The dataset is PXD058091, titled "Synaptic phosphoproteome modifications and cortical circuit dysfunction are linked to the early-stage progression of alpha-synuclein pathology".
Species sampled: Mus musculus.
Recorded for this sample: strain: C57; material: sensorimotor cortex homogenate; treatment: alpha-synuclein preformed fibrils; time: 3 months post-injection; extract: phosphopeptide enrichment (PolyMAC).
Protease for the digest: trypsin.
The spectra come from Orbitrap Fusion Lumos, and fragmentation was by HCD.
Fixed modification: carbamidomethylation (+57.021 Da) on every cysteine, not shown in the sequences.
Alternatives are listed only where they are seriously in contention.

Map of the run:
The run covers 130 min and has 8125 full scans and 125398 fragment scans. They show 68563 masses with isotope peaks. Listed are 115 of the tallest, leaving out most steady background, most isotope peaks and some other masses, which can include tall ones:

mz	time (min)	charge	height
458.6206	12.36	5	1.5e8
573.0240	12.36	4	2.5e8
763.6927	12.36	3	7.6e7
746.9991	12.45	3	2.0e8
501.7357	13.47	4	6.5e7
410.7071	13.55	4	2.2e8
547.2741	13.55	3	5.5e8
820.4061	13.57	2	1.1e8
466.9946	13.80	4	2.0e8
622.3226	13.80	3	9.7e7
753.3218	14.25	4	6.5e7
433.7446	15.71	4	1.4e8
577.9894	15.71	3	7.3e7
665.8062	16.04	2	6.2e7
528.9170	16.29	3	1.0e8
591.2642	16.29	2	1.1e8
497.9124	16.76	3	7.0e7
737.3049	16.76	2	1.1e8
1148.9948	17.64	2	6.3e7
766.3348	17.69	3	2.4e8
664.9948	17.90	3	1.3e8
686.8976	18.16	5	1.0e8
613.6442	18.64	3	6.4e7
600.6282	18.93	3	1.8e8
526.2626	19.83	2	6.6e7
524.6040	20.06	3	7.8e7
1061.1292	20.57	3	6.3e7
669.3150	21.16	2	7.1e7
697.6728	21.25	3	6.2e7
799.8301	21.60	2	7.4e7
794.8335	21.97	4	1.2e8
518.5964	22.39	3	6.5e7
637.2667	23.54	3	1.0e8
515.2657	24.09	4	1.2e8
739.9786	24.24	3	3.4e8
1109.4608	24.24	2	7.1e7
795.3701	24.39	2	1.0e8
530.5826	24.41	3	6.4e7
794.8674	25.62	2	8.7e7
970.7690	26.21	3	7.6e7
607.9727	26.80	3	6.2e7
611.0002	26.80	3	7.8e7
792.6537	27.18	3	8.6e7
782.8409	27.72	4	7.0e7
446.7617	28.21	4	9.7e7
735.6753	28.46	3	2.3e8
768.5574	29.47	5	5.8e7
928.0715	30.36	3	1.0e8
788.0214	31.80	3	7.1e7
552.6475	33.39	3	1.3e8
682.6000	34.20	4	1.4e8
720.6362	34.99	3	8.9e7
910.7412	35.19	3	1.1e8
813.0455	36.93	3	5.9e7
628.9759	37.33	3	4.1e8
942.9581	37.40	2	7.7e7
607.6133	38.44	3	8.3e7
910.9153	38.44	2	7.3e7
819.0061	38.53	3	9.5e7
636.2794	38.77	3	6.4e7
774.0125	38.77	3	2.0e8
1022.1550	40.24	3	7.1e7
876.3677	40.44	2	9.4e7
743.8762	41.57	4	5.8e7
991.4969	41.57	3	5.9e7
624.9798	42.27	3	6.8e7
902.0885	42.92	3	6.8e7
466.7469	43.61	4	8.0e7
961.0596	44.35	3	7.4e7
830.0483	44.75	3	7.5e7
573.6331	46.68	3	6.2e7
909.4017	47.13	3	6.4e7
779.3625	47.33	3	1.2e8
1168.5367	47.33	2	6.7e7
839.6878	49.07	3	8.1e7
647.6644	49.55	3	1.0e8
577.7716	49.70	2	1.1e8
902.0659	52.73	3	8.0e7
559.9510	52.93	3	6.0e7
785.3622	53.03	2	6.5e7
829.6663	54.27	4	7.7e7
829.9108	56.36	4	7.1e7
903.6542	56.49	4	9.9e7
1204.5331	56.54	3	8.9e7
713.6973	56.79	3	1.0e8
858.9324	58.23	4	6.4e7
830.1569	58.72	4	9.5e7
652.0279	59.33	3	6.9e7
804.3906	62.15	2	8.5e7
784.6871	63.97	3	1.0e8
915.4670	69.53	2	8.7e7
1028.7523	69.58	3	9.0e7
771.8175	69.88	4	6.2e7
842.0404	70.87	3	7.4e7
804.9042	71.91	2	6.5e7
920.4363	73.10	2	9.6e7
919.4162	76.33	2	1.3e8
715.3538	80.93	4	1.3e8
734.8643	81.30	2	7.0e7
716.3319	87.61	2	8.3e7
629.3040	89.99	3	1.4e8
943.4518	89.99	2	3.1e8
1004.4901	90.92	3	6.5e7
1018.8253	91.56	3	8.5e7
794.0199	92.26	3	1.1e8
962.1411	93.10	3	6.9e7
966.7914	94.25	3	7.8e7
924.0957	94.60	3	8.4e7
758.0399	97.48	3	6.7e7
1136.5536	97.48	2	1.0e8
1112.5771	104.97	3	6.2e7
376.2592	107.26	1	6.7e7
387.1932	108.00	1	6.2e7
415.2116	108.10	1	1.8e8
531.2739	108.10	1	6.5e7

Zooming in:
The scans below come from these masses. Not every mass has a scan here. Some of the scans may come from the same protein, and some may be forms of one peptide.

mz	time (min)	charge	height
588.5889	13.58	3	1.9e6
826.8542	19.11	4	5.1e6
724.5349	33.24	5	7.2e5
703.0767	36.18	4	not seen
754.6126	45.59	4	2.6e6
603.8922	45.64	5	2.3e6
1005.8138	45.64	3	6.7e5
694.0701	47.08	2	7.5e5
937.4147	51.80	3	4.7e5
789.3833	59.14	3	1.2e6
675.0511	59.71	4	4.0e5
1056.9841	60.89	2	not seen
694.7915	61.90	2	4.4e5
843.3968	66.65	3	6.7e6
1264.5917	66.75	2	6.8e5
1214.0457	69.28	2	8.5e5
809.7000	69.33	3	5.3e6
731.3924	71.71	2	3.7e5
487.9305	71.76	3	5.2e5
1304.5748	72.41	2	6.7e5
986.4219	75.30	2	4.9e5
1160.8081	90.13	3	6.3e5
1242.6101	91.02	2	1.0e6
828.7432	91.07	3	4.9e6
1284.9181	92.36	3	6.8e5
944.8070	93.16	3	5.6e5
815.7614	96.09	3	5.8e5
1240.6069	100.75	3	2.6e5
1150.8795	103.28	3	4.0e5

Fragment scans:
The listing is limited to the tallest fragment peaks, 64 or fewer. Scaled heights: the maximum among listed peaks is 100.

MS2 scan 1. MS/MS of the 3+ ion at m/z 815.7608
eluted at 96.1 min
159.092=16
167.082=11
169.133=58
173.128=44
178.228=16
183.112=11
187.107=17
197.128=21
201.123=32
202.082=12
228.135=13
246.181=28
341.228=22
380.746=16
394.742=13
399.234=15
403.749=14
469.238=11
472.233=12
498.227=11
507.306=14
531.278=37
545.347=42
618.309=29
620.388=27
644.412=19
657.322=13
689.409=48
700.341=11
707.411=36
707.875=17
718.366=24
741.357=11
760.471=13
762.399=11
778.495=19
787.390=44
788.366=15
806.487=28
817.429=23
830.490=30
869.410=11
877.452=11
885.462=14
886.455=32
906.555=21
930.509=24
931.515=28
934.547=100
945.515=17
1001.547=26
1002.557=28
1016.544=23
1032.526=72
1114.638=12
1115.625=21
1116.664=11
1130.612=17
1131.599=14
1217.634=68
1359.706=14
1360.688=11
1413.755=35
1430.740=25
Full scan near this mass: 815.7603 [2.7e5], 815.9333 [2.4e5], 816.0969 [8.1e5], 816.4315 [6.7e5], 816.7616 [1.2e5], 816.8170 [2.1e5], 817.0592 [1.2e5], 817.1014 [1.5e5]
Peptide matches:
1) ARLPS[Phospho]LSVQPVSNADWVWLVK, probability 99%
Protein: Brefeldin A-inhibited guanine nucleotide-exchange protein 3 (Arfgef3, Q3UGY8)
Explained peaks:
  934.55 b9-H3PO4
  1032.53 b9
  1217.63 y10
  169.13 internal PV-CO
  787.39 b7-H2O
  545.35 y4
  707.41 b7-H3PO4
  1413.76 y12
  886.46 b8-H2O
  830.49 y6
  806.49 b8-H3PO4
  246.18 y2
  620.39 b6-H3PO4
  718.37 b6
  1016.54 y8
  341.23 b3
  197.13 internal PV
  644.41 y5
  187.11 internal SV
  945.52 y7
  1130.61 y9
  159.09 imm. W
  788.37 b7-NH3
  403.75 b8-H3PO4++
  507.31 b5-H3PO4
  228.14 internal VQ
  472.23 internal WVW
  202.08 internal SN
  469.24 internal PVSNA
  762.40 y13-H2O++
  700.34 b6-H2O
Likely co-fragmented peptide: SLADELALVDVLEDK [z=2] - b2 201.12, y7 817.43, y8 930.51, y9 1001.55, y10 1114.64

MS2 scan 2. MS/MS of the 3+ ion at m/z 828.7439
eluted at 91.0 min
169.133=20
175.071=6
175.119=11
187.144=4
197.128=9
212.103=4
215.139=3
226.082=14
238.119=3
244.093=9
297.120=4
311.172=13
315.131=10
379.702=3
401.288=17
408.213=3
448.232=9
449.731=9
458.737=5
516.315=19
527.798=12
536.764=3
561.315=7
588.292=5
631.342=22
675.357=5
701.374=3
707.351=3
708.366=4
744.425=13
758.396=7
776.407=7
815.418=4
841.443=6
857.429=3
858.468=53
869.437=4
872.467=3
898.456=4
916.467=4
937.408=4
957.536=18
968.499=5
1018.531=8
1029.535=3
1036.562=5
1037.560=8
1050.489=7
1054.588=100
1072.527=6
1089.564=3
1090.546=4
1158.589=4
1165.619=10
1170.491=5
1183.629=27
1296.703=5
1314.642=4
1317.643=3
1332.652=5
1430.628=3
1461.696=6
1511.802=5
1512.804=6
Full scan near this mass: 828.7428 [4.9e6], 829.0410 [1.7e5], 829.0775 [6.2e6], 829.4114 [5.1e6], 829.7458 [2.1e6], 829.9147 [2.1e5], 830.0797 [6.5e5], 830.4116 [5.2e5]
Peptide matches:
1) SSS[Phospho]APNVHINTIEPVNIDDLIR, probability 90%
2) SS[Phospho]SAPNVHINTIEPVNIDDLIR, probability 5%
Protein: Serine/threonine-protein kinase B-raf (Braf, P28028)
Explained peaks (top candidate):
  1054.59 y9
  858.47 y7
  1183.63 y10
  631.34 y5
  169.13 internal PV-CO
  516.32 y4
  957.54 y8
  401.29 y3
  311.17 internal PNV
  744.43 y6
  527.80 y9++
  175.12 y1
  1165.62 y10-H2O
  315.13 b4-H3PO4
  448.23 internal PNVH
  244.09 b3-H3PO4
  197.13 internal PV
  1037.56 y9-NH3
  561.32 internal PNVHI
  841.44 y7-NH3
  175.07 b2
  1512.80 y13 iso1
  1511.80 y13
  1332.65 b13-H3PO4
  675.36 internal PNVHIN
  1296.70 y11
  1170.49 b11-H2O
  1036.56 y18++
  212.10 internal PN
  187.14 internal TI-CO
  1430.63 b13
  872.47 y15-H2O++
  215.14 internal TI

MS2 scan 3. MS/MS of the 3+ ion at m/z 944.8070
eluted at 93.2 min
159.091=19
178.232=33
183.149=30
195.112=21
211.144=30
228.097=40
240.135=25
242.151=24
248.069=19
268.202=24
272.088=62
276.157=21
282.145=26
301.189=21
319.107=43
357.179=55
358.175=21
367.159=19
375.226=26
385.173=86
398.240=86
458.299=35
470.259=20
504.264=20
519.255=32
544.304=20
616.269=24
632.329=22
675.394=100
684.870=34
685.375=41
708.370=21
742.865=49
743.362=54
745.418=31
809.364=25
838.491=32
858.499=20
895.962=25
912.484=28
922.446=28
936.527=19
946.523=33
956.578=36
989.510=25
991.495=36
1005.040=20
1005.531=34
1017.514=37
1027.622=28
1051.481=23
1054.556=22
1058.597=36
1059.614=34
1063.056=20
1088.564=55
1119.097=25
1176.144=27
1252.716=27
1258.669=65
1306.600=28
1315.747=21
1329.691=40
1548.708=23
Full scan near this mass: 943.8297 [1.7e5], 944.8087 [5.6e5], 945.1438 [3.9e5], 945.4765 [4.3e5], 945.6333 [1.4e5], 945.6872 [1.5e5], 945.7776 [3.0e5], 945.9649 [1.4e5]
Peptide matches:
1) S[Phospho]DSLILDHQWELEKLSLLQEVEK, probability 80%
2) SDS[Phospho]LILDHQWELEKLSLLQEVEK, probability 20%
Protein: Kinesin-like protein KIF1A (Kif1a, P33173)
Explained peaks (top candidate):
  385.17 b4-H3PO4
  272.09 b3-H3PO4
  357.18 internal QEV
  991.50 b9-H3PO4
  1058.60 y9
  745.42 y6
  1306.60 b11-H3PO4
  375.23 y3
  1119.10 y18++
  632.33 y5
  276.16 y2
  1315.75 y11
  1005.04 y16++
  858.50 y7
  504.26 y4
  159.09 imm. W
  936.53 y15++

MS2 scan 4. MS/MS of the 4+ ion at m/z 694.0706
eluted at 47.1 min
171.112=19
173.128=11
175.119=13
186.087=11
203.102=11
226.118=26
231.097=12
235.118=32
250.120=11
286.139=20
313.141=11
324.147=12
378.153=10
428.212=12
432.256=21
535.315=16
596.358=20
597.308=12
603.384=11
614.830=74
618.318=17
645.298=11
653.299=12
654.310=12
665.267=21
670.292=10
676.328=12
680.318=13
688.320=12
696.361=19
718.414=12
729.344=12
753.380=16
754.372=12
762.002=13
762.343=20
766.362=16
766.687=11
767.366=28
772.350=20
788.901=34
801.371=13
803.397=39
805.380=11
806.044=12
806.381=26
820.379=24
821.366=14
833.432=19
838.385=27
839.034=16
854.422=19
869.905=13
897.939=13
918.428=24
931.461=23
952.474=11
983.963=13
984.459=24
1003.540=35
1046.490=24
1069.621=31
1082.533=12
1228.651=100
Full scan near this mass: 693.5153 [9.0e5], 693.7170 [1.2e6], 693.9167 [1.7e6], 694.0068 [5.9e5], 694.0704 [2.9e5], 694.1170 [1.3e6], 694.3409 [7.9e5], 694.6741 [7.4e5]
Peptide matches:
1) NGHS[Phospho]PERPTASDCQSPENIKDILK, probability 35%
Protein: Golgin A2 (Golga2, A0A6I8MX07), if the peptide is right
Explained peaks:
  1069.62 y9
  665.27 b12++
  535.32 y9++
  378.15 b4-H3PO4
Likely co-fragmented peptide: LGDSMANYPQGLDDKTNIK [z=3] - b2 171.11, b3 286.14, y5 603.38, y6 718.41, y7 833.43, y9 1003.54, y11 1228.65

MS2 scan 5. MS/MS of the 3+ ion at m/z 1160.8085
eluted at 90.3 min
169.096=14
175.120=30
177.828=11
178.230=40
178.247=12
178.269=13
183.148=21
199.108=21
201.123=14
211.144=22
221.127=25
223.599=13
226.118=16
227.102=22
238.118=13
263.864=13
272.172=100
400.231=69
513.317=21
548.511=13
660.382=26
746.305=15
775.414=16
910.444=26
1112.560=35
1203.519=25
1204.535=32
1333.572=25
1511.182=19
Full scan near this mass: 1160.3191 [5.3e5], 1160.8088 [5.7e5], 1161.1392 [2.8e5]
Peptide matches:
1) TFTPLPEFEQDEDDGEVTEDS[Phospho]DEDFIQPR, probability 70%
2) TFT[Phospho]PLPEFEQDEDDGEVTEDSDEDFIQPR, probability 10%
Protein: E3 ubiquitin-protein ligase TRIM33 (Trim33, Q99PP7), if the peptide is right
Explained peaks (top candidate):
  272.17 y2
  400.23 y3
  175.12 y1
  660.38 y5
  221.13 a2
  1203.52 y10-H3PO4
  211.14 internal PL
  227.10 internal PE
  183.15 internal PL-CO
  513.32 y4
  199.11 internal TP
  226.12 internal QP
  775.41 y6
  746.31 internal PEFEQD
  201.12 internal VT

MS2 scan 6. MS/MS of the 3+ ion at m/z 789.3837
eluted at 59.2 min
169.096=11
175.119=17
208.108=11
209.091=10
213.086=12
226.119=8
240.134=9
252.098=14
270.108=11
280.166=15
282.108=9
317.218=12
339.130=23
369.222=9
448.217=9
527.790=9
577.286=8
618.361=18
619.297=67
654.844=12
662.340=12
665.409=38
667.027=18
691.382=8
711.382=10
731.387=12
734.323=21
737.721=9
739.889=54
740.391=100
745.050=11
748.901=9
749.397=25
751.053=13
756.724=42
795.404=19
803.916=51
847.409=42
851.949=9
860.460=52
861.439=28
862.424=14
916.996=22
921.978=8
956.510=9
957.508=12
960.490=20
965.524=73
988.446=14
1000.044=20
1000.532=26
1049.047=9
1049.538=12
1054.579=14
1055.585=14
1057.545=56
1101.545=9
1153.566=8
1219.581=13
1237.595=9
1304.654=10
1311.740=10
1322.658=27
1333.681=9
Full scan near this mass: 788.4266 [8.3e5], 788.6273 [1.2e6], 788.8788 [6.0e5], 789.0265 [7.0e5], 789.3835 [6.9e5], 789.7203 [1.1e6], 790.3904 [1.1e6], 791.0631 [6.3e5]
Peptide matches:
1) GPDS[Phospho]PLLQRPQHLIDQGQMR, probability 99%
Protein: Brefeldin A-inhibited guanine nucleotide-exchange protein 3 (Arfgef3, Q3UGY8)
Explained peaks:
  965.52 y16++
  619.30 y5
  1057.55 y18-H3PO4++
  739.89 y12++
  860.46 y14++
  803.92 y13++
  756.72 p-H3PO4+++
  847.41 y7
  1322.66 y11
  339.13 b4-H3PO4
  917.00 y15++
  734.32 y6
  960.49 y8
  1000.04 y17-H3PO4++
  795.40 y13-NH3++
  175.12 y1
  252.10 b3-H2O
  654.84 b12-H3PO4++
  213.09 internal PD
  270.11 b3
  1304.65 y11-H2O
  711.38 b13-H3PO4++
  851.95 y14-NH3++
  956.51 y16-H2O++
  226.12 internal PQ

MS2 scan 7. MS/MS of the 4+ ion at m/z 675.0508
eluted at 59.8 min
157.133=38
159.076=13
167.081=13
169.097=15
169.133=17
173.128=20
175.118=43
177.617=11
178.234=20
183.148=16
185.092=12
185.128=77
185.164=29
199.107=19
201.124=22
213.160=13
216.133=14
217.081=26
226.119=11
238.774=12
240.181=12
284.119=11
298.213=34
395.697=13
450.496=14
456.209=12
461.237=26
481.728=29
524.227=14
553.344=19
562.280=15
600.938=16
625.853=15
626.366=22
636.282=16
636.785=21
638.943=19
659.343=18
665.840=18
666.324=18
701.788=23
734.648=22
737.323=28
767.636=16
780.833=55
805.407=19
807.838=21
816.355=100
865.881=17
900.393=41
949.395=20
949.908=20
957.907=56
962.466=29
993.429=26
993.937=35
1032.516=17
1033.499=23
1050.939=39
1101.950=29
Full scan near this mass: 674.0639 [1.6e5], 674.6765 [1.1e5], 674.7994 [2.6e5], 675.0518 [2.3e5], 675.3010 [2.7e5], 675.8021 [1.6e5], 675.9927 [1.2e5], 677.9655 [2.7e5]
Peptide matches:
1) LALVTDADS[Phospho]VASAMHGDSHDRYER selected as M+1, probability 99%
Protein: Isoform 2 of Mechanosensitive cation channel TMEM63B (Tmem63b, Q3TWI9-2)
Explained peaks:
  816.36 y14++
  185.13 b2
  957.91 y17-H3PO4++
  780.83 y13++
  175.12 y1
  900.39 y16-H3PO4++
  1050.94 y19-H3PO4++
  157.13 a2
  993.94 y18-H3PO4++ iso1
  298.21 b3
  481.73 y7++
  185.16 internal LV-CO
  737.32 y12++
  217.08 internal TD
  993.43 y18-H3PO4++
  701.79 y11++
  201.12 internal VT
  807.84 y14-NH3++
  636.79 y10++ iso1
  173.13 internal VT-CO
  949.40 y16++
  865.88 y15++
  636.28 y10++
  159.08 internal AS
  213.16 internal LV

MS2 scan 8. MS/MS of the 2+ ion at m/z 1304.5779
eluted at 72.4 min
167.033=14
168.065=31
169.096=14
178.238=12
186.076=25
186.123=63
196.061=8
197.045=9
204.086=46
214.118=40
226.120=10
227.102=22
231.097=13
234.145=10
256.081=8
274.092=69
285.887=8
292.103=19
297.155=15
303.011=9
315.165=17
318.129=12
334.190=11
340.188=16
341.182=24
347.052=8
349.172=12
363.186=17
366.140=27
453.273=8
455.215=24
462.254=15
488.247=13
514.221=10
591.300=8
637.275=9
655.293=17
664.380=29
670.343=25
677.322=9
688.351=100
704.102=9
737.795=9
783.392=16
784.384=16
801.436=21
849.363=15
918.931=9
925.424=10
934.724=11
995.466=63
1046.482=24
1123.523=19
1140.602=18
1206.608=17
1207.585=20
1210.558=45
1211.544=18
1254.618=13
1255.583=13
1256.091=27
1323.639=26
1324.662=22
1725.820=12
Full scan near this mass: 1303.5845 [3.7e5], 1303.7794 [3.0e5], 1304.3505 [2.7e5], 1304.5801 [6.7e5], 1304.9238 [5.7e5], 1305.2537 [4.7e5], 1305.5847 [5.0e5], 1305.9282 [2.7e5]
Peptide matches:
1) T[Phospho]PQPCSRPAS[Phospho]PEPELLPELDSK, probability 70%
2) T[Phospho]PQPCS[Phospho]RPASPEPELLPELDSK, probability 15%
Protein: Kinesin-like protein KIF1A (Kif1a, P33173)
Explained peaks (top candidate):
  688.35 y6
  1256.09 p-H3PO4++ iso1
  670.34 y6-H2O
  801.44 y7
  462.25 y4
  1255.58 p-H3PO4++
  349.17 y3
  234.15 y2
  591.30 y5

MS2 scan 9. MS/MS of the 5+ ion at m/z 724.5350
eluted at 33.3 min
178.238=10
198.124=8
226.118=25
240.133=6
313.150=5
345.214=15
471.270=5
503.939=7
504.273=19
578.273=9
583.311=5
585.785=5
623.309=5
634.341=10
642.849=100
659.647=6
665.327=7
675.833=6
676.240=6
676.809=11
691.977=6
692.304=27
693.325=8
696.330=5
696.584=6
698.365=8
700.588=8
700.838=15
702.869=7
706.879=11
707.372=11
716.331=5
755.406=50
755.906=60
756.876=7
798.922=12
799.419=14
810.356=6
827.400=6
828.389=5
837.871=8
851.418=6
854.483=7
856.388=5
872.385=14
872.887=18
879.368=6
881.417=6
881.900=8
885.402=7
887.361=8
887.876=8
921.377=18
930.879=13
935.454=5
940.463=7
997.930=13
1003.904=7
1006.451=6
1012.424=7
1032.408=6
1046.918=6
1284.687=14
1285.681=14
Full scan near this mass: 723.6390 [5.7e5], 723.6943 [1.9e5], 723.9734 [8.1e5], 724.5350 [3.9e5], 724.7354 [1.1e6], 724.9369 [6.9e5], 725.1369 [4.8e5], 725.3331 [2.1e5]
Peptide matches:
1) KQHS[Phospho]DPVCPSHAGAGYSYSPQPSRPGSLGTSPTK, probability 70%
2) KQHSDPVCPS[Phospho]HAGAGYSYSPQPSRPGSLGTSPTK, probability 10%
Protein: Serine/threonine-protein kinase ULK2 (Ulk2, Q9QY01)
Explained peaks (top candidate):
  642.85 y13++
  755.91 y15++ iso1
  755.41 y15++
  226.12 internal PQ
  921.38 b17-H2O++
  345.21 y3
  1285.68 y13 iso1
  1284.69 y13
  799.42 y16++ iso1
  798.92 y16++
  706.88 y14++
  634.34 y13-NH3++
  578.27 b5-H3PO4
  698.37 y14-NH3++
  198.12 internal PQ-CO
  837.87 b16-H3PO4++
  503.94 y15+++
  1006.45 b19-H3PO4++
  1032.41 b8
  240.13 b2-NH3
  1046.92 b19-NH3++
  676.24 b5
  313.15 internal SPQ

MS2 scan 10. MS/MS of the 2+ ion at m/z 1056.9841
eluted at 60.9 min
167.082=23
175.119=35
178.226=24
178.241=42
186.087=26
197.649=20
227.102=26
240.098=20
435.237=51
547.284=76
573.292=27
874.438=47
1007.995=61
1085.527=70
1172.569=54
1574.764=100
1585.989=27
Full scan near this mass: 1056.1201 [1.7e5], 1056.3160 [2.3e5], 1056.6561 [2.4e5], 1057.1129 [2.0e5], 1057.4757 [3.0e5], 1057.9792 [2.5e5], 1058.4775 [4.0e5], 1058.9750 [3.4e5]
Peptide matches:
1) NASS[Phospho]VPASFSPNPVMPSTSR, probability 50%
2) NAS[Phospho]SVPASFSPNPVMPSTSR, probability 40%
Protein: Serine/threonine-protein phosphatase 4 regulatory subunit 4 (Ppp4r4, Q8C0Y0)
Explained peaks (top candidate):
  1574.76 y15
  547.28 y5
  1085.53 y10
  1008.00 p-H3PO4++
  1172.57 y11
  874.44 y8
  175.12 y1
  186.09 b2

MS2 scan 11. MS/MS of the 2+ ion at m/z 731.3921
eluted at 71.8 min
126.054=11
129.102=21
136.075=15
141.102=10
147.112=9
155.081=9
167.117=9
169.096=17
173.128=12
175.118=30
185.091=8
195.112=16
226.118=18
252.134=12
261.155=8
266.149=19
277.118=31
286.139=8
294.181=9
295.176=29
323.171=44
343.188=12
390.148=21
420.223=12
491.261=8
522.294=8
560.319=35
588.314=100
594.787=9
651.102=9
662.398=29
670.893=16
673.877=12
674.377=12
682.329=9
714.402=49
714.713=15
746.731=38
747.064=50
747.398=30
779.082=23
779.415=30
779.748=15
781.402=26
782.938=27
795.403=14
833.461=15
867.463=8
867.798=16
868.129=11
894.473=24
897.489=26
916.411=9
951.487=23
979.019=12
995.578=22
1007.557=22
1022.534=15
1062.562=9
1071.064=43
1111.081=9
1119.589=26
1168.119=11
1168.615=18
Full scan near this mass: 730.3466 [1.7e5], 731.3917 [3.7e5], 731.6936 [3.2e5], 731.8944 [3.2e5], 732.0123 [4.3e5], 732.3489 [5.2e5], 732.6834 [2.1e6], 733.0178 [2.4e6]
Peptide matches:
1) DPNKLVLCEVFK, probability 90%
Protein: Glutamine synthetase (Glul, P15105)
Explained peaks:
  894.47 y7
  1007.56 y8
  129.10 y1-H2O
  1168.62 b10
  795.40 y6
  674.38 y11++ iso1
  673.88 y11++
  147.11 y1
  682.33 y5
  294.18 y2
  185.09 a2
  522.29 y4

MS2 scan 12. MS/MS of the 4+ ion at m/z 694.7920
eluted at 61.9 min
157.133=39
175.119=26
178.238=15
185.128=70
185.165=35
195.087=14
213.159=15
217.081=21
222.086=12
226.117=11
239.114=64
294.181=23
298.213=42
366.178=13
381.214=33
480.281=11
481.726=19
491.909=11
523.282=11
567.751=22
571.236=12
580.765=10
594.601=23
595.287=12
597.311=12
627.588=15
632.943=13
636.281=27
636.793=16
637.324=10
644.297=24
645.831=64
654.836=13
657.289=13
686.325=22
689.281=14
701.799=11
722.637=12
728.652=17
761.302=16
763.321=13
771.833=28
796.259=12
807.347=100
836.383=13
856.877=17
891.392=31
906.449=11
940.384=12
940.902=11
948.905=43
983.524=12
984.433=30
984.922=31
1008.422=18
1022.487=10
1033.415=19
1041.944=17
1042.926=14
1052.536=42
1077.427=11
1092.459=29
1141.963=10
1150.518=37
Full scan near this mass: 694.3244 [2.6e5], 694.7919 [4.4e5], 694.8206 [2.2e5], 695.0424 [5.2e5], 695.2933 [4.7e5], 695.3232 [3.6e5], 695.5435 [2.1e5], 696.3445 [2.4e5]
Peptide matches:
1) LALVTDADS[Phospho]VAS[Phospho]AMHGDSHDRYER, probability 98%
Protein: Isoform 2 of Mechanosensitive cation channel TMEM63B (Tmem63b, Q3TWI9-2)
Explained peaks:
  807.35 y14-H3PO4++
  185.13 b2
  298.21 b3
  157.13 a2
  771.83 y13-H3PO4++
  636.28 y10++
  175.12 y1
  567.75 y9++
  1033.42 y18-H3PO4++
  481.73 y7++
  856.88 y15-H3PO4++
  940.38 y16-H3PO4++
  701.80 y11++
  1077.43 b20++

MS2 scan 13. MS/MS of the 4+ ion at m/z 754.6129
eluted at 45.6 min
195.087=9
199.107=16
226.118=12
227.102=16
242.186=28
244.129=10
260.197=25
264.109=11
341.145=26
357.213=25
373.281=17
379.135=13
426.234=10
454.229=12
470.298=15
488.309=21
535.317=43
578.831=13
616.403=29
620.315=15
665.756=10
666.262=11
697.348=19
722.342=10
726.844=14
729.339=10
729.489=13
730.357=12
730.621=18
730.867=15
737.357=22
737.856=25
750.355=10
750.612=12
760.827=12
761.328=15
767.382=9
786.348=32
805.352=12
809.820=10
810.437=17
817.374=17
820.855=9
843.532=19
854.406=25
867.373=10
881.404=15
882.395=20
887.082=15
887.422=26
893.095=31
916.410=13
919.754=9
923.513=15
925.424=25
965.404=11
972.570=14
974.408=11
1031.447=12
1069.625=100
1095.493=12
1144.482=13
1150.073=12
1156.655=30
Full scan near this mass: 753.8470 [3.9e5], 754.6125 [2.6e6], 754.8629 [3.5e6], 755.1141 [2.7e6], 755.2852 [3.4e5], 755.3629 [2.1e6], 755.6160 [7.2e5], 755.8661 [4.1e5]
Peptide matches:
1) IKN[Deamidated]GHS[Phospho]PERPTASDCQSPENIKDILK, probability 90%
Protein: Golgin A2 (Golga2, A0A6I8MX07)
Explained peaks:
  1069.63 y9
  535.32 y9++
  786.35 b14++
  1156.66 y10
  616.40 y5
  242.19 b2
  887.42 y23+++ iso1
  341.15 internal PEN
  357.21 b3
  260.20 y2
  925.42 y24+++
  737.86 b14-H3PO4++ iso1
  737.36 b14-H3PO4++
  488.31 y4
  843.53 y7
  697.35 internal PENIKD
  373.28 y3
  817.37 b15-H3PO4++
  199.11 b4-NH3++
  227.10 internal PE
  881.40 b16-H3PO4++
  470.30 y4-H2O
  620.32 b6-H3PO4
  887.08 y23+++
  972.57 y8
  578.83 y10++
  729.49 y6
  750.61 p-NH3++++ iso1
  454.23 internal PENI
  965.40 b17-NH3++
  750.36 p-NH3++++
  244.13 internal KN[Deamidated]
  195.09 internal GH

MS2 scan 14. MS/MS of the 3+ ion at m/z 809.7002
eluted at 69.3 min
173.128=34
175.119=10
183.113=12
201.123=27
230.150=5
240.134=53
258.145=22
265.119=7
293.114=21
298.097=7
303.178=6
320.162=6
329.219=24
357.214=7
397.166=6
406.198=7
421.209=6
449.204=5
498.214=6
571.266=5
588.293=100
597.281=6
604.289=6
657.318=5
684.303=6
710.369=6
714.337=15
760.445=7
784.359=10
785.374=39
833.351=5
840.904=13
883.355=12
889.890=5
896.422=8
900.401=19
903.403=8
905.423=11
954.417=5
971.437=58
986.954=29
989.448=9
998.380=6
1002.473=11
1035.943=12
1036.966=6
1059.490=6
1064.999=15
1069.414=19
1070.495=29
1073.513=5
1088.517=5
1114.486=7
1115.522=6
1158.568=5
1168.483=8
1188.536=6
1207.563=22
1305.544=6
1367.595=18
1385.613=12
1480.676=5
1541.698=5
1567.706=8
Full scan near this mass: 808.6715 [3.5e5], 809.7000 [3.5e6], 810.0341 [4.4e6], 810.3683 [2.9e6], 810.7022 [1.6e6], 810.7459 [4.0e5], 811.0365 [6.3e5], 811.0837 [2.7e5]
Peptide matches:
1) VTGVYELSLCHVADAGS[Phospho]PGMQR, probability 99%
Protein: Kinesin-like protein KIF1A (Kif1a, P33173)
Explained peaks:
  588.29 y5
  971.44 y10-H3PO4
  240.13 b3-H2O
  785.37 y8-H3PO4
  173.13 a2
  986.95 y18-H3PO4++
  201.12 b2
  329.22 a4
  258.15 b3
  1207.56 y12-H3PO4
  293.11 internal YE
  1069.41 y10
  900.40 y9-H3PO4
  1367.60 y13-H3PO4
  714.34 y7-H3PO4
  1065.00 y20-H3PO4++
  840.90 y16-H3PO4++
  883.36 y8
  1035.94 y18++
  183.11 b2-H2O
  905.42 y17-H3PO4++
  784.36 y15-H3PO4++
  175.12 y1
  1168.48 y11
  1567.71 y15-H3PO4
  357.21 b4
  298.10 internal CH
  406.20 internal YEL
  265.12 internal YE-CO
  397.17 internal CHV
  998.38 y9
  1115.52 y21-H3PO4++
  421.21 internal TGVY
  303.18 y2
  684.30 y13-H3PO4++
  604.29 y12-H3PO4++
  1305.54 y12
  320.16 internal GVY
  498.21 internal SLCH
  449.20 internal GVYE
  1480.68 y14-H3PO4
  954.42 y17++
  889.89 y16++
  230.15 a3
  833.35 y15++
  657.32 y6-H3PO4
  571.27 y5-NH3

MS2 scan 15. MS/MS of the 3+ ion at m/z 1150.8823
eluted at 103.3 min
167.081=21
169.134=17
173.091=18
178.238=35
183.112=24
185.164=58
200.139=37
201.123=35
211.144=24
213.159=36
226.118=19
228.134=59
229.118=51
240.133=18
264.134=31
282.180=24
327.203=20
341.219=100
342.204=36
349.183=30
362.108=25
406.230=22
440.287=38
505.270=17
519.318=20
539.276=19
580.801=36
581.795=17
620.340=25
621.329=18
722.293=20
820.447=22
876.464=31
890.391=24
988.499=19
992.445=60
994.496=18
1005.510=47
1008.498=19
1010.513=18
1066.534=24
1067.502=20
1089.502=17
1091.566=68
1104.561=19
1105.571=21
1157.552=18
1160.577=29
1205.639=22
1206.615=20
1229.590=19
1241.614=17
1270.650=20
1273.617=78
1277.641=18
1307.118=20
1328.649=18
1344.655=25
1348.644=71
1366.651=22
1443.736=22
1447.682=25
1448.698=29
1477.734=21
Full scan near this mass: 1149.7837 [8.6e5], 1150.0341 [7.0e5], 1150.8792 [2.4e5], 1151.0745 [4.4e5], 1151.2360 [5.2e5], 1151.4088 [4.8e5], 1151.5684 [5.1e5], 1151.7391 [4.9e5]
Peptide matches:
1) DLLYAQGLGDITDMTNALVGMS[Phospho]PSSSLSALSSR, probability 90%
Protein: Kinesin-like protein KIF1A (Kif1a, P33173)
Explained peaks:
  341.22 internal ALVG
  1348.64 y14-H3PO4
  1091.57 y11
  228.13 internal GLG
  229.12 b2
  342.20 b3
  580.80 y12-H3PO4++
  201.12 a2
  349.18 y3
  1160.58 y12-H3PO4
  620.34 y6
  820.45 y8
  505.27 b4

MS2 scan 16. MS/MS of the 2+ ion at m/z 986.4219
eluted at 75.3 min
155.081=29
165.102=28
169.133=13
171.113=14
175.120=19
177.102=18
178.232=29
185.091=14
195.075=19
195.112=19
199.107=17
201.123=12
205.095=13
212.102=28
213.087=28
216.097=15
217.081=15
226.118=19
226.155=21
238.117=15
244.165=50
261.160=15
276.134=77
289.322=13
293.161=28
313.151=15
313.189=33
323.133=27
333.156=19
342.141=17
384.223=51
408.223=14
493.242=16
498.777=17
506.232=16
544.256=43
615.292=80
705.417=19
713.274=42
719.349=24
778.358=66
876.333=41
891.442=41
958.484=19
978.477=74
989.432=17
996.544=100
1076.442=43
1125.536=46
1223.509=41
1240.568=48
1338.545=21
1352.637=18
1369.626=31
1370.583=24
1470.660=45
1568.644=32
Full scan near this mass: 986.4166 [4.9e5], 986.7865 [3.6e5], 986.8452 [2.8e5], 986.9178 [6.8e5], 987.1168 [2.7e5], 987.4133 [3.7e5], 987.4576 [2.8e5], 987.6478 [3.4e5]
Peptide matches:
1) AGFQTEDFSLYACAS[Phospho]PK, probability 90%
Protein: Serine/threonine-protein kinase B-raf (Braf, P28028)
Explained peaks:
  615.29 y6-H3PO4
  276.13 b3
  978.48 y9-H3PO4
  778.36 y7-H3PO4
  384.22 y4-H3PO4
  244.17 y2
  1240.57 y11-H3PO4
  1125.54 y10-H3PO4
  1470.66 y13-H3PO4
  1076.44 y9
  544.26 y5-H3PO4
  713.27 y6
  891.44 y8-H3PO4
  1223.51 y10
  876.33 y7
  313.19 y3-H3PO4
  1568.64 y13
  1369.63 y12-H3PO4
  1338.55 y11
  226.16 y2-H2O
  333.16 internal GFQ
  177.10 internal GF-CO
  989.43 y8
  205.10 internal GF
  201.12 internal SL

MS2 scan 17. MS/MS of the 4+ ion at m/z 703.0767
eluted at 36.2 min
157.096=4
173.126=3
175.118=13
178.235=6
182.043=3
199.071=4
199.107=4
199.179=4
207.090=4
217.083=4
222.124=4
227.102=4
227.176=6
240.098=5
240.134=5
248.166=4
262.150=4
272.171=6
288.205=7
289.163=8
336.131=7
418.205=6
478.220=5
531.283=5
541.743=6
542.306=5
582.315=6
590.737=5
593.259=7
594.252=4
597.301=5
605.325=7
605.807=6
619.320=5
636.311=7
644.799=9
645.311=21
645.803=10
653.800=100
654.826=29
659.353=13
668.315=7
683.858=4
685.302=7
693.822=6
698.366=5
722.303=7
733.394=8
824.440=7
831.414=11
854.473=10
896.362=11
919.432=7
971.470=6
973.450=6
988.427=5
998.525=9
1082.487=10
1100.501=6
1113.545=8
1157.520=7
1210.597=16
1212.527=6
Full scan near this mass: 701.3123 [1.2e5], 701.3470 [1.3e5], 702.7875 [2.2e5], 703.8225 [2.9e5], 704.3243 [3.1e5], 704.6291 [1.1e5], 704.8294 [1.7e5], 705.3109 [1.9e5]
Peptide matches:
1) EKLETTQRPGPEVLS[Phospho]PASSEDSESR, probability 90%
Protein: Kinesin-like protein KIF1A (Kif1a, P33173)
Explained peaks:
  175.12 y1
  896.36 y8
  733.39 b13++
  593.26 y5
  722.30 y6
  824.44 b15-H3PO4++
  1157.52 b21-H2O++
  1100.50 b20-NH3++
  478.22 y4
  240.13 b2-H2O
  619.32 b11++
  683.86 b12++
  262.15 y2

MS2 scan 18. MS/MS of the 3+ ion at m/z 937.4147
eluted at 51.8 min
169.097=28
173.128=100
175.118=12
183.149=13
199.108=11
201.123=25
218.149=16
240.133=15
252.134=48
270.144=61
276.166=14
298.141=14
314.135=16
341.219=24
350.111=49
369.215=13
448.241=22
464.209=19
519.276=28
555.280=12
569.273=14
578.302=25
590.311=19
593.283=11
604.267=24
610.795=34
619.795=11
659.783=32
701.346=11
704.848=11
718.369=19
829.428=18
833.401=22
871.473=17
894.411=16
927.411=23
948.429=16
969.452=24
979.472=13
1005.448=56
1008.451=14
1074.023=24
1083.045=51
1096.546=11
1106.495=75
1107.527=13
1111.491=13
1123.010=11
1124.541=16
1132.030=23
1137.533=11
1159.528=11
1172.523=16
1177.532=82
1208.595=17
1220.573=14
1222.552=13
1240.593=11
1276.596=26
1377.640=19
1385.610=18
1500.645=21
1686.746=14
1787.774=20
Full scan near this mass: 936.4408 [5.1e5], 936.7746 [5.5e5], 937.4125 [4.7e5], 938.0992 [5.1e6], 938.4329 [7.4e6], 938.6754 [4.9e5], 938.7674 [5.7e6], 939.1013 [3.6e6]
Peptide matches:
1) SLS[Phospho]VPTDSGVTSVDYDEEQKTSETR, probability 70%
2) S[Phospho]LSVPTDSGVTSVDYDEEQKTSETR, probability 30%
Protein: NHS-like protein 2 (Nhsl2, B1AXH1)
Explained peaks (top candidate):
  173.13 a2
  270.14 b3-H3PO4
  350.11 b3-H2O
  201.12 b2
  1500.65 y12
  1385.61 y11
  314.14 internal PTD
  1172.52 y21++
  1686.75 y14
  276.17 y2
  1107.53 y9
  1222.55 y10
  369.22 b4-H3PO4
  175.12 y1
  593.28 y5

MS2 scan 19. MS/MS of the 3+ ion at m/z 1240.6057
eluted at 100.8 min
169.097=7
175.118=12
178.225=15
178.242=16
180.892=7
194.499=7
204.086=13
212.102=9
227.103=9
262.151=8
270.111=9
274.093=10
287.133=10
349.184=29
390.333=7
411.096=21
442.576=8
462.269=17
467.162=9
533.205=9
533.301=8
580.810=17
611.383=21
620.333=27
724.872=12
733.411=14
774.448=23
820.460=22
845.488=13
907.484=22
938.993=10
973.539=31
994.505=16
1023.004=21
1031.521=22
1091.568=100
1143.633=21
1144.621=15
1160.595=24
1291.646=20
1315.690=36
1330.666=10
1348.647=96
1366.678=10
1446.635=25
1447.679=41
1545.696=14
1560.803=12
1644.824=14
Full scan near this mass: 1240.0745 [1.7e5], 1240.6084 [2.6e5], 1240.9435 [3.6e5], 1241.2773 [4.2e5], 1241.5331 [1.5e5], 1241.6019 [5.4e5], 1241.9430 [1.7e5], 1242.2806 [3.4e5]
Against scan 15, the neutral mass is about 269.17 Da heavier. Recurring here: scan 15's y3, y6, y8 and y11. Moved by the same mass: scan 15's b3 to 611.38 (b5 here), b4 to 774.45 (b6 here).
Peptide matches:
1) LRDLLYAQGLGDITDMTNALVGMS[Phospho]PSSSLSALSSR, probability 99%
Protein: Kinesin-like protein KIF1A (Kif1a, P33173)
Explained peaks:
  1091.57 y11
  1348.65 y14-H3PO4
  1315.69 b12
  973.54 b8
  349.18 y3
  620.33 y6
  1446.64 y14
  1160.60 y12-H3PO4
  774.45 b6
  1031.52 b19++
  907.48 y9
  820.46 y8
  1023.00 b19-NH3++
  1143.63 b10
  611.38 b5
  1291.65 y13-H3PO4
  462.27 y4
  580.81 y12-H3PO4++
  994.51 y10
  1545.70 y15
  733.41 y7
  845.49 b7
  175.12 y1
  1560.80 y16-H3PO4
  938.99 b17++
  287.13 internal TNA
  262.15 y2
  533.30 y5

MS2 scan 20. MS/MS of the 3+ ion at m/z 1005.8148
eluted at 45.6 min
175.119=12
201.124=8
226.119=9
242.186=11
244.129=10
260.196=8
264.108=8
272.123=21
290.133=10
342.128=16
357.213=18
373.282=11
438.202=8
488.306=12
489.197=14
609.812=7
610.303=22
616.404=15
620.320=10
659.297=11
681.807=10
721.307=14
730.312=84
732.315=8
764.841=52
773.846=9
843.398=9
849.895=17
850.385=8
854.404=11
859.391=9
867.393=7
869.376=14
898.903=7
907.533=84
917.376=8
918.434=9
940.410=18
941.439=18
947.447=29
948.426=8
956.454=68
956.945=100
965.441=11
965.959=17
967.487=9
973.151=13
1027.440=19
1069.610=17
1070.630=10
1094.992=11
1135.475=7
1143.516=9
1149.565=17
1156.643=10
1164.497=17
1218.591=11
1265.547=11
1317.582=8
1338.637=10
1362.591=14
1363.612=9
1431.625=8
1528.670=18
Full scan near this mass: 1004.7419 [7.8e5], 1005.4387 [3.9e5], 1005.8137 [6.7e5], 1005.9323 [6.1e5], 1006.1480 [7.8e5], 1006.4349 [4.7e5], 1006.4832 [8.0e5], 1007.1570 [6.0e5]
The same neutral mass as scan 13, in a different charge state and at about the same time. Shared peaks include that scan's b2, b3, y2, y3, y4, y5, y9 and y10.
Peptide matches:
1) IKN[Deamidated]GHS[Phospho]PERPTASDCQSPENIKDILK, probability 90%
Protein: Golgin A2 (Golga2, A0A6I8MX07)
Explained peaks:
  357.21 b3
  1069.61 y9
  1149.57 y20++
  616.40 y5
  973.15 p-H3PO4+++
  488.31 y4
  1094.99 b20-H3PO4++
  242.19 b2
  373.28 y3
  1338.64 y24-H3PO4++
  1156.64 y10
  620.32 b6-H3PO4
  260.20 y2
  1135.48 b20-NH3++

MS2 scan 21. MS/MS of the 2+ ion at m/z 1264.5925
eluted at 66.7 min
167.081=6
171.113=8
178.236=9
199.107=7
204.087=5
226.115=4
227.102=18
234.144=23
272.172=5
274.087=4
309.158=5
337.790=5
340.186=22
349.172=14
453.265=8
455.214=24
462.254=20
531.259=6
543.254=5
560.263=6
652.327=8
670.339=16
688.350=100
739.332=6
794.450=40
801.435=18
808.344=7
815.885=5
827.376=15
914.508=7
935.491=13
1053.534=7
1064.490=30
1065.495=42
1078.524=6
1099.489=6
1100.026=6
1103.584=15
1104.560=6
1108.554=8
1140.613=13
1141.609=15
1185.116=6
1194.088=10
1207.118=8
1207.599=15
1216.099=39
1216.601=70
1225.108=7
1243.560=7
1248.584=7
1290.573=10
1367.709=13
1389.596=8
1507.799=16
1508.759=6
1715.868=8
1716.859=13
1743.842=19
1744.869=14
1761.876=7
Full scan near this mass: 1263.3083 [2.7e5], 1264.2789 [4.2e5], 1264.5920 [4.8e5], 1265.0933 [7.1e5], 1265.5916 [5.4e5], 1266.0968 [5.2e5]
Peptide matches:
1) TPQPCSRPAS[Phospho]PEPELLPELDSK, probability 85%
Protein: Kinesin-like protein KIF1A (Kif1a, P33173)
Explained peaks:
  688.35 y6
  1064.49 b10-H3PO4
  455.21 internal PELD
  234.14 y2
  340.19 internal PEL
  462.25 y4
  801.44 y7
  670.34 y6-H2O
  1141.61 y10 iso1
  827.38 b7
  349.17 y3
  1140.61 y10
  171.11 a2
  199.11 b2
  309.16 b3-H2O

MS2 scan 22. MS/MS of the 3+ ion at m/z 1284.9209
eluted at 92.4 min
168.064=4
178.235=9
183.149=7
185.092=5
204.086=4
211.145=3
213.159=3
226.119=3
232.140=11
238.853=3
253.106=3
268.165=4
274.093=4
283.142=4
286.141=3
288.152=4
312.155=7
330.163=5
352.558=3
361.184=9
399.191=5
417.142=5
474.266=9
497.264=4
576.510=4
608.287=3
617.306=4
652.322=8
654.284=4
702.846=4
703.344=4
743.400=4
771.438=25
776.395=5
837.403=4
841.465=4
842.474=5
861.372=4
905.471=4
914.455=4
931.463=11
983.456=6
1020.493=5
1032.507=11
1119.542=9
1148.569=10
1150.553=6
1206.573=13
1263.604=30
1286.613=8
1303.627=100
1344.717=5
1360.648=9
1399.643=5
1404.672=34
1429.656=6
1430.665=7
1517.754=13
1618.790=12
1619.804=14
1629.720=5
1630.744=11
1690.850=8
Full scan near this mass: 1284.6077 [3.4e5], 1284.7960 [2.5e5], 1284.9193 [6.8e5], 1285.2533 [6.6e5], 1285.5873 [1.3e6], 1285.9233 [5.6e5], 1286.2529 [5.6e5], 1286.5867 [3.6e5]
Peptide matches:
1) LSEMSVTLMRDPS[Phospho]MS[Phospho]PLGAATLTPSSTCPSLIEGR, probability 90%
Protein: Kinesin-like protein KIF1A (Kif1a, P33173)
Explained peaks:
  1303.63 y12
  1404.67 y13
  1263.60 b11
  771.44 y7
  1619.80 y15 iso1
  1517.75 y14
  1206.57 y11
  1618.79 y15
  1032.51 y9
  931.46 y8
  232.14 y2
  1148.57 b10
  474.27 y4
  1360.65 b12
  361.18 y3
  1119.54 y10
  652.32 y12++
  1286.61 y12-NH3
  183.15 internal PL-CO
  312.16 b3-H2O
  1430.67 b13-H3PO4 iso1
  1429.66 b13-H3PO4
  330.16 b3
  185.09 internal PS
  268.17 internal PLG
  703.34 y13++ iso1
  702.85 y13++
  288.15 internal SVT
  286.14 internal TPS
  211.15 internal PL

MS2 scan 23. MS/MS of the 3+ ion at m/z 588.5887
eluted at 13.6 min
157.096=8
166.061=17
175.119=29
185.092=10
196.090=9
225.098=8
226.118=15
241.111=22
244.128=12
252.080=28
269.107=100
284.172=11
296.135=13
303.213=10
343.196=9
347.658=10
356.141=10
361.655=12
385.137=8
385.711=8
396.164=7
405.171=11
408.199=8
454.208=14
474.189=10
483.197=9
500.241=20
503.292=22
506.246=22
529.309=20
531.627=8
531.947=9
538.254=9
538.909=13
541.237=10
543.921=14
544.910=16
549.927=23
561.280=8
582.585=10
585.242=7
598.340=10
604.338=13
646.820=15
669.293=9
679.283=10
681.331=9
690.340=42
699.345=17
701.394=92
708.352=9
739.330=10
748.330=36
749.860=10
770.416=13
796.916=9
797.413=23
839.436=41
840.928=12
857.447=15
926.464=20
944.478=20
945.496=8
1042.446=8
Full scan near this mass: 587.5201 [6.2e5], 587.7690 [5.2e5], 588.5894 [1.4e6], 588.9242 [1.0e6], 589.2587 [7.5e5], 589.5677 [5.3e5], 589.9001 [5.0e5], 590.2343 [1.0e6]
Peptide matches:
1) MHSATGHSSS[Phospho]PTGSLAR, probability 98%
Protein: a variant or close relative of NHS-like protein 2 (Nhsl2, B1AXH1)
Explained peaks:
  269.11 b2
  701.39 y7
  748.33 y15++
  175.12 y1
  241.11 a2
  503.29 y5
  944.48 y10-H3PO4
  699.35 y15-H3PO4++
  544.91 y16+++
  857.45 y9-H3PO4
  770.42 y8-H3PO4
  604.34 y6
  296.14 internal HSA
  361.66 b7++
  405.17 b8++
  356.14 b3
  582.59 p-H2O+++
  739.33 y15-H2O++
  669.29 y13++
  483.20 b10-H3PO4++
  1042.45 y10
  225.10 internal HS
  385.71 y8-H3PO4++
  396.16 b8-H2O++
  585.24 b6

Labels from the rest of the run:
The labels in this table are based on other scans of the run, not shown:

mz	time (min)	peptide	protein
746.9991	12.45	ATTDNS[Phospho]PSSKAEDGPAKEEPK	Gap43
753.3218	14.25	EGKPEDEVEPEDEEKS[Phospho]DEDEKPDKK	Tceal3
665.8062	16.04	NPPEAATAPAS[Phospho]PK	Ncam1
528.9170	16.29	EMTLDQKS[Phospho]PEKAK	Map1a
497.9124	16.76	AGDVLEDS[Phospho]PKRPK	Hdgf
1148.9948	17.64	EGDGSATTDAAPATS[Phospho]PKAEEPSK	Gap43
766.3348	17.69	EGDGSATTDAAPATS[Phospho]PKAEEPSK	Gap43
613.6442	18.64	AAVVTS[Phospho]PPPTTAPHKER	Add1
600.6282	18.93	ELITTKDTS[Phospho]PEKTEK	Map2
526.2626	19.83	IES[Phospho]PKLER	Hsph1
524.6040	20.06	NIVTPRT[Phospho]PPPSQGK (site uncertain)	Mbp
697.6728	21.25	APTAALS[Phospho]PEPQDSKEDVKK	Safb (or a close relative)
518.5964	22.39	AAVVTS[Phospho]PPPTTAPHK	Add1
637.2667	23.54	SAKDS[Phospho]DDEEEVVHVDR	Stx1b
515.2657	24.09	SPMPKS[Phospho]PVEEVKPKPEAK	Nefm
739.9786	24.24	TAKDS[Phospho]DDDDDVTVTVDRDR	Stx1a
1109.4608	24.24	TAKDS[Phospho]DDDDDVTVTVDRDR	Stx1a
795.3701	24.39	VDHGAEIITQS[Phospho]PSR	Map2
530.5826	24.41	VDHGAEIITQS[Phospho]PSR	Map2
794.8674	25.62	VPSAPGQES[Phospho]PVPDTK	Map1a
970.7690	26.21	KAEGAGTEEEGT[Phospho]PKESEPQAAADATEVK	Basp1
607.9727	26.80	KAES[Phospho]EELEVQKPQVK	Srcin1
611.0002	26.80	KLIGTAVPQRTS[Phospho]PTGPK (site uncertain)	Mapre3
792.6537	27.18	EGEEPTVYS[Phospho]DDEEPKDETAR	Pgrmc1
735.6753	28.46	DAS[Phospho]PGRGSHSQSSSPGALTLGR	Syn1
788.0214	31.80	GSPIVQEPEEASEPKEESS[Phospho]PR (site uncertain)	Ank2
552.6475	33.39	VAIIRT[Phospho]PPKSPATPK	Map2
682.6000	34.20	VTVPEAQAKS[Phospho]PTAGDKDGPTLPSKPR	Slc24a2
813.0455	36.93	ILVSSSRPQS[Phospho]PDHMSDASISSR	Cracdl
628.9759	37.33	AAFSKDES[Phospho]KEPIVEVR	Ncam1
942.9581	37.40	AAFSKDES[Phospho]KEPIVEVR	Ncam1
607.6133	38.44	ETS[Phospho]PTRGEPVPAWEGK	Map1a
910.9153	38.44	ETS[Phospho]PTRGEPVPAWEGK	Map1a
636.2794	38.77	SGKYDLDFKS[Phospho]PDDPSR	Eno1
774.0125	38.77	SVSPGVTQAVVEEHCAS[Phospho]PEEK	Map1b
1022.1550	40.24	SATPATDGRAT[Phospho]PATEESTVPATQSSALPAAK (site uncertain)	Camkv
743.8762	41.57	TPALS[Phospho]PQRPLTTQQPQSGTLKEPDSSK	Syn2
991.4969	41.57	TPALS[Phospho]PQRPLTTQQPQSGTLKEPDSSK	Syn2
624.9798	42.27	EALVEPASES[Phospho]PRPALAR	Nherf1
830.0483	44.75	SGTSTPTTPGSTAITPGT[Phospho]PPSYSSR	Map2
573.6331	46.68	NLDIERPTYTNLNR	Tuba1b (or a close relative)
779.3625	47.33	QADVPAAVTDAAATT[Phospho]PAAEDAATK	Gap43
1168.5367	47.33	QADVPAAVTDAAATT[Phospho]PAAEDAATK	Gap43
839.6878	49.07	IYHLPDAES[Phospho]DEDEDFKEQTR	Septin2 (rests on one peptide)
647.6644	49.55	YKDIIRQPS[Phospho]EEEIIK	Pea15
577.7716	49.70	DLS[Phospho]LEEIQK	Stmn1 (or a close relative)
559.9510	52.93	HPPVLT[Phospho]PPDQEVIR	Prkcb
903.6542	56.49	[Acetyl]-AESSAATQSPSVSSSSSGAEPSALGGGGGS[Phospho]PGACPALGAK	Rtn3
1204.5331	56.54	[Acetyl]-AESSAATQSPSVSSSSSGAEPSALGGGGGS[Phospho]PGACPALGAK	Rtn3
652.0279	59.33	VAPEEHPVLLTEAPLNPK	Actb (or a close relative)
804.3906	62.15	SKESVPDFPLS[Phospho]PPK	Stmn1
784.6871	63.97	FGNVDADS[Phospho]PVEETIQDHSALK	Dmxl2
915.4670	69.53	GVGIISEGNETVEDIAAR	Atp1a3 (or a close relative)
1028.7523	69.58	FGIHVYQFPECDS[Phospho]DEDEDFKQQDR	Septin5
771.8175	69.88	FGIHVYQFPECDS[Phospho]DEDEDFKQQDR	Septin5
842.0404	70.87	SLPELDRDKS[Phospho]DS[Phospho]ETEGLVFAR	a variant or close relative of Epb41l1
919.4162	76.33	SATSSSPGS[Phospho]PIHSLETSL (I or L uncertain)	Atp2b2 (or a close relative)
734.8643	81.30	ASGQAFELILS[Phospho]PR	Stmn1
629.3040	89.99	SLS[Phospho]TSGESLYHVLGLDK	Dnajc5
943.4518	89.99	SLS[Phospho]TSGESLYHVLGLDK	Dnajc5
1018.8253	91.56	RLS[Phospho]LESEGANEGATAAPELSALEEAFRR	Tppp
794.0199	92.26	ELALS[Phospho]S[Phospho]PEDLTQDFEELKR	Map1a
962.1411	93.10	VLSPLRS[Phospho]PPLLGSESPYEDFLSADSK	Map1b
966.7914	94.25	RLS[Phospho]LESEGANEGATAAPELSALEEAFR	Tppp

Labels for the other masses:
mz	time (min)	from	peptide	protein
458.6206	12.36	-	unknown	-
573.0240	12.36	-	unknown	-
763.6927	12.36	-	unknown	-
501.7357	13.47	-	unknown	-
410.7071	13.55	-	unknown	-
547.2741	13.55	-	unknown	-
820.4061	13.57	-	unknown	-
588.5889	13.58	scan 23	MHSATGHSSS[Phospho]PTGSLAR	a variant or close relative of Nhsl2
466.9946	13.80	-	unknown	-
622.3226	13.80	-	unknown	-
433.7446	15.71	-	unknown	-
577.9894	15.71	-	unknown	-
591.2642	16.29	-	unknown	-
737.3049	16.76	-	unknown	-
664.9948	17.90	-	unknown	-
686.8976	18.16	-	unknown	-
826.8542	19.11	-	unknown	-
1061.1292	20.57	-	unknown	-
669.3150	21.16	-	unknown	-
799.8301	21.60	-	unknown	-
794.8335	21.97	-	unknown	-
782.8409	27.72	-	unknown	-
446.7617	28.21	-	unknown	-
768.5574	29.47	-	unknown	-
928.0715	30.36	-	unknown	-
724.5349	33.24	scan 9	KQHS[Phospho]DPVCPSHAGAGYSYSPQPSRPGSLGTSPTK (site uncertain)	Ulk2
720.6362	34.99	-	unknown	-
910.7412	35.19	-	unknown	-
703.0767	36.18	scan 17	EKLETTQRPGPEVLS[Phospho]PASSEDSESR	Kif1a
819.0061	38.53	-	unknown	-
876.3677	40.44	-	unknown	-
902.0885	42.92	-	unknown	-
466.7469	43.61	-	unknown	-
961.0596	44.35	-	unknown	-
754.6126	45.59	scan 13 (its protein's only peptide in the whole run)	IKN[Deamidated]GHS[Phospho]PERPTASDCQSPENIKDILK	Golga2 (rests on one peptide)
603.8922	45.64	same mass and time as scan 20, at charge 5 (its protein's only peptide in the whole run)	IKN[Deamidated]GHS[Phospho]PERPTASDCQSPENIKDILK	Golga2 (rests on one peptide)
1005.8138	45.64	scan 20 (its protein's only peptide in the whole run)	IKN[Deamidated]GHS[Phospho]PERPTASDCQSPENIKDILK	Golga2 (rests on one peptide)
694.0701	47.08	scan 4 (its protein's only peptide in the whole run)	NGHS[Phospho]PERPTASDCQSPENIKDILK (only a guess)	Golga2, if the peptide is right (rests on one peptide)
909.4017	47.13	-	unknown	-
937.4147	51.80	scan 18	SLS[Phospho]VPTDSGVTSVDYDEEQKTSETR (site uncertain)	Nhsl2
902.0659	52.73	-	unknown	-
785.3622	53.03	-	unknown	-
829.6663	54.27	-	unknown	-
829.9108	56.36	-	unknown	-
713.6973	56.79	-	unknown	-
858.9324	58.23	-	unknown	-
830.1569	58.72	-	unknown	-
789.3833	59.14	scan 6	GPDS[Phospho]PLLQRPQHLIDQGQMR	Arfgef3
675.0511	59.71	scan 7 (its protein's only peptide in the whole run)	LALVTDADS[Phospho]VASAMHGDSHDRYER selected as M+1	Tmem63b (rests on one peptide)
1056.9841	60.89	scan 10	NASS[Phospho]VPASFSPNPVMPSTSR (site uncertain)	Ppp4r4
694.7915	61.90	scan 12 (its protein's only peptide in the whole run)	LALVTDADS[Phospho]VAS[Phospho]AMHGDSHDRYER	Tmem63b (rests on one peptide)
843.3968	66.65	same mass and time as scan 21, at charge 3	TPQPCSRPAS[Phospho]PEPELLPELDSK	Kif1a
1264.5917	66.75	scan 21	TPQPCSRPAS[Phospho]PEPELLPELDSK	Kif1a
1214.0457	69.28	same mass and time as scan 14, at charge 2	VTGVYELSLCHVADAGS[Phospho]PGMQR	Kif1a
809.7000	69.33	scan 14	VTGVYELSLCHVADAGS[Phospho]PGMQR	Kif1a
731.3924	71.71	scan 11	DPNKLVLCEVFK	Glul
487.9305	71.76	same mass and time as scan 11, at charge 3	DPNKLVLCEVFK	Glul
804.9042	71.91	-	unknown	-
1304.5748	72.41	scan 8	T[Phospho]PQPCSRPAS[Phospho]PEPELLPELDSK (site uncertain)	Kif1a
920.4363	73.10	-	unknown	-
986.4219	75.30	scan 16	AGFQTEDFSLYACAS[Phospho]PK	Braf
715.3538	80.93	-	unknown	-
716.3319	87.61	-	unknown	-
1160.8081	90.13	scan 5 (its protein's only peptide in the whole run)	TFTPLPEFEQDEDDGEVTEDS[Phospho]DEDFIQPR (uncertain)	Trim33, if the peptide is right (rests on one peptide)
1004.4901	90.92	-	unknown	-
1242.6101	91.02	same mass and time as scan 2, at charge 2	SSS[Phospho]APNVHINTIEPVNIDDLIR (site uncertain)	Braf
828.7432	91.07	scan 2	SSS[Phospho]APNVHINTIEPVNIDDLIR (site uncertain)	Braf
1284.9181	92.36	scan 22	LSEMSVTLMRDPS[Phospho]MS[Phospho]PLGAATLTPSSTCPSLIEGR	Kif1a
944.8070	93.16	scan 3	S[Phospho]DSLILDHQWELEKLSLLQEVEK (site uncertain)	Kif1a
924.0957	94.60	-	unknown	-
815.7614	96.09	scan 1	ARLPS[Phospho]LSVQPVSNADWVWLVK	Arfgef3
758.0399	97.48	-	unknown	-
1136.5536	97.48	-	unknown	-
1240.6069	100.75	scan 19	LRDLLYAQGLGDITDMTNALVGMS[Phospho]PSSSLSALSSR	Kif1a
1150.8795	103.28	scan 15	DLLYAQGLGDITDMTNALVGMS[Phospho]PSSSLSALSSR	Kif1a
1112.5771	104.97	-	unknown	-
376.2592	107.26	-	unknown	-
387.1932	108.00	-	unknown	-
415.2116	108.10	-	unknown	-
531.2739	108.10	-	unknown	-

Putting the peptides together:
- Scans 1 and 6: 2 peptides of Brefeldin A-inhibited guanine nucleotide-exchange protein 3 (Arfgef3, Q3UGY8). These scans cover residues 1877-1897 and 2051-2070 of its 2170 residues.
- Scans 2 and 16: 2 peptides of Serine/threonine-protein kinase B-raf (Braf, P28028). These scans cover residues 346-367 and 721-737 of its 751 residues.
- Scans 3, 8, 14, 15, 17, 19, 21 and 22: 7 peptides of Kinesin-like protein KIF1A (Kif1a, P33173). These scans cover residues 379-413, 1326-1347, 1373-1395, 1404-1428, 1486-1520 and 1528-1549 of its 1695 residues.
- Scans 18 and 23: 2 peptides of NHS-like protein 2 (Nhsl2, B1AXH1) or of its close relatives.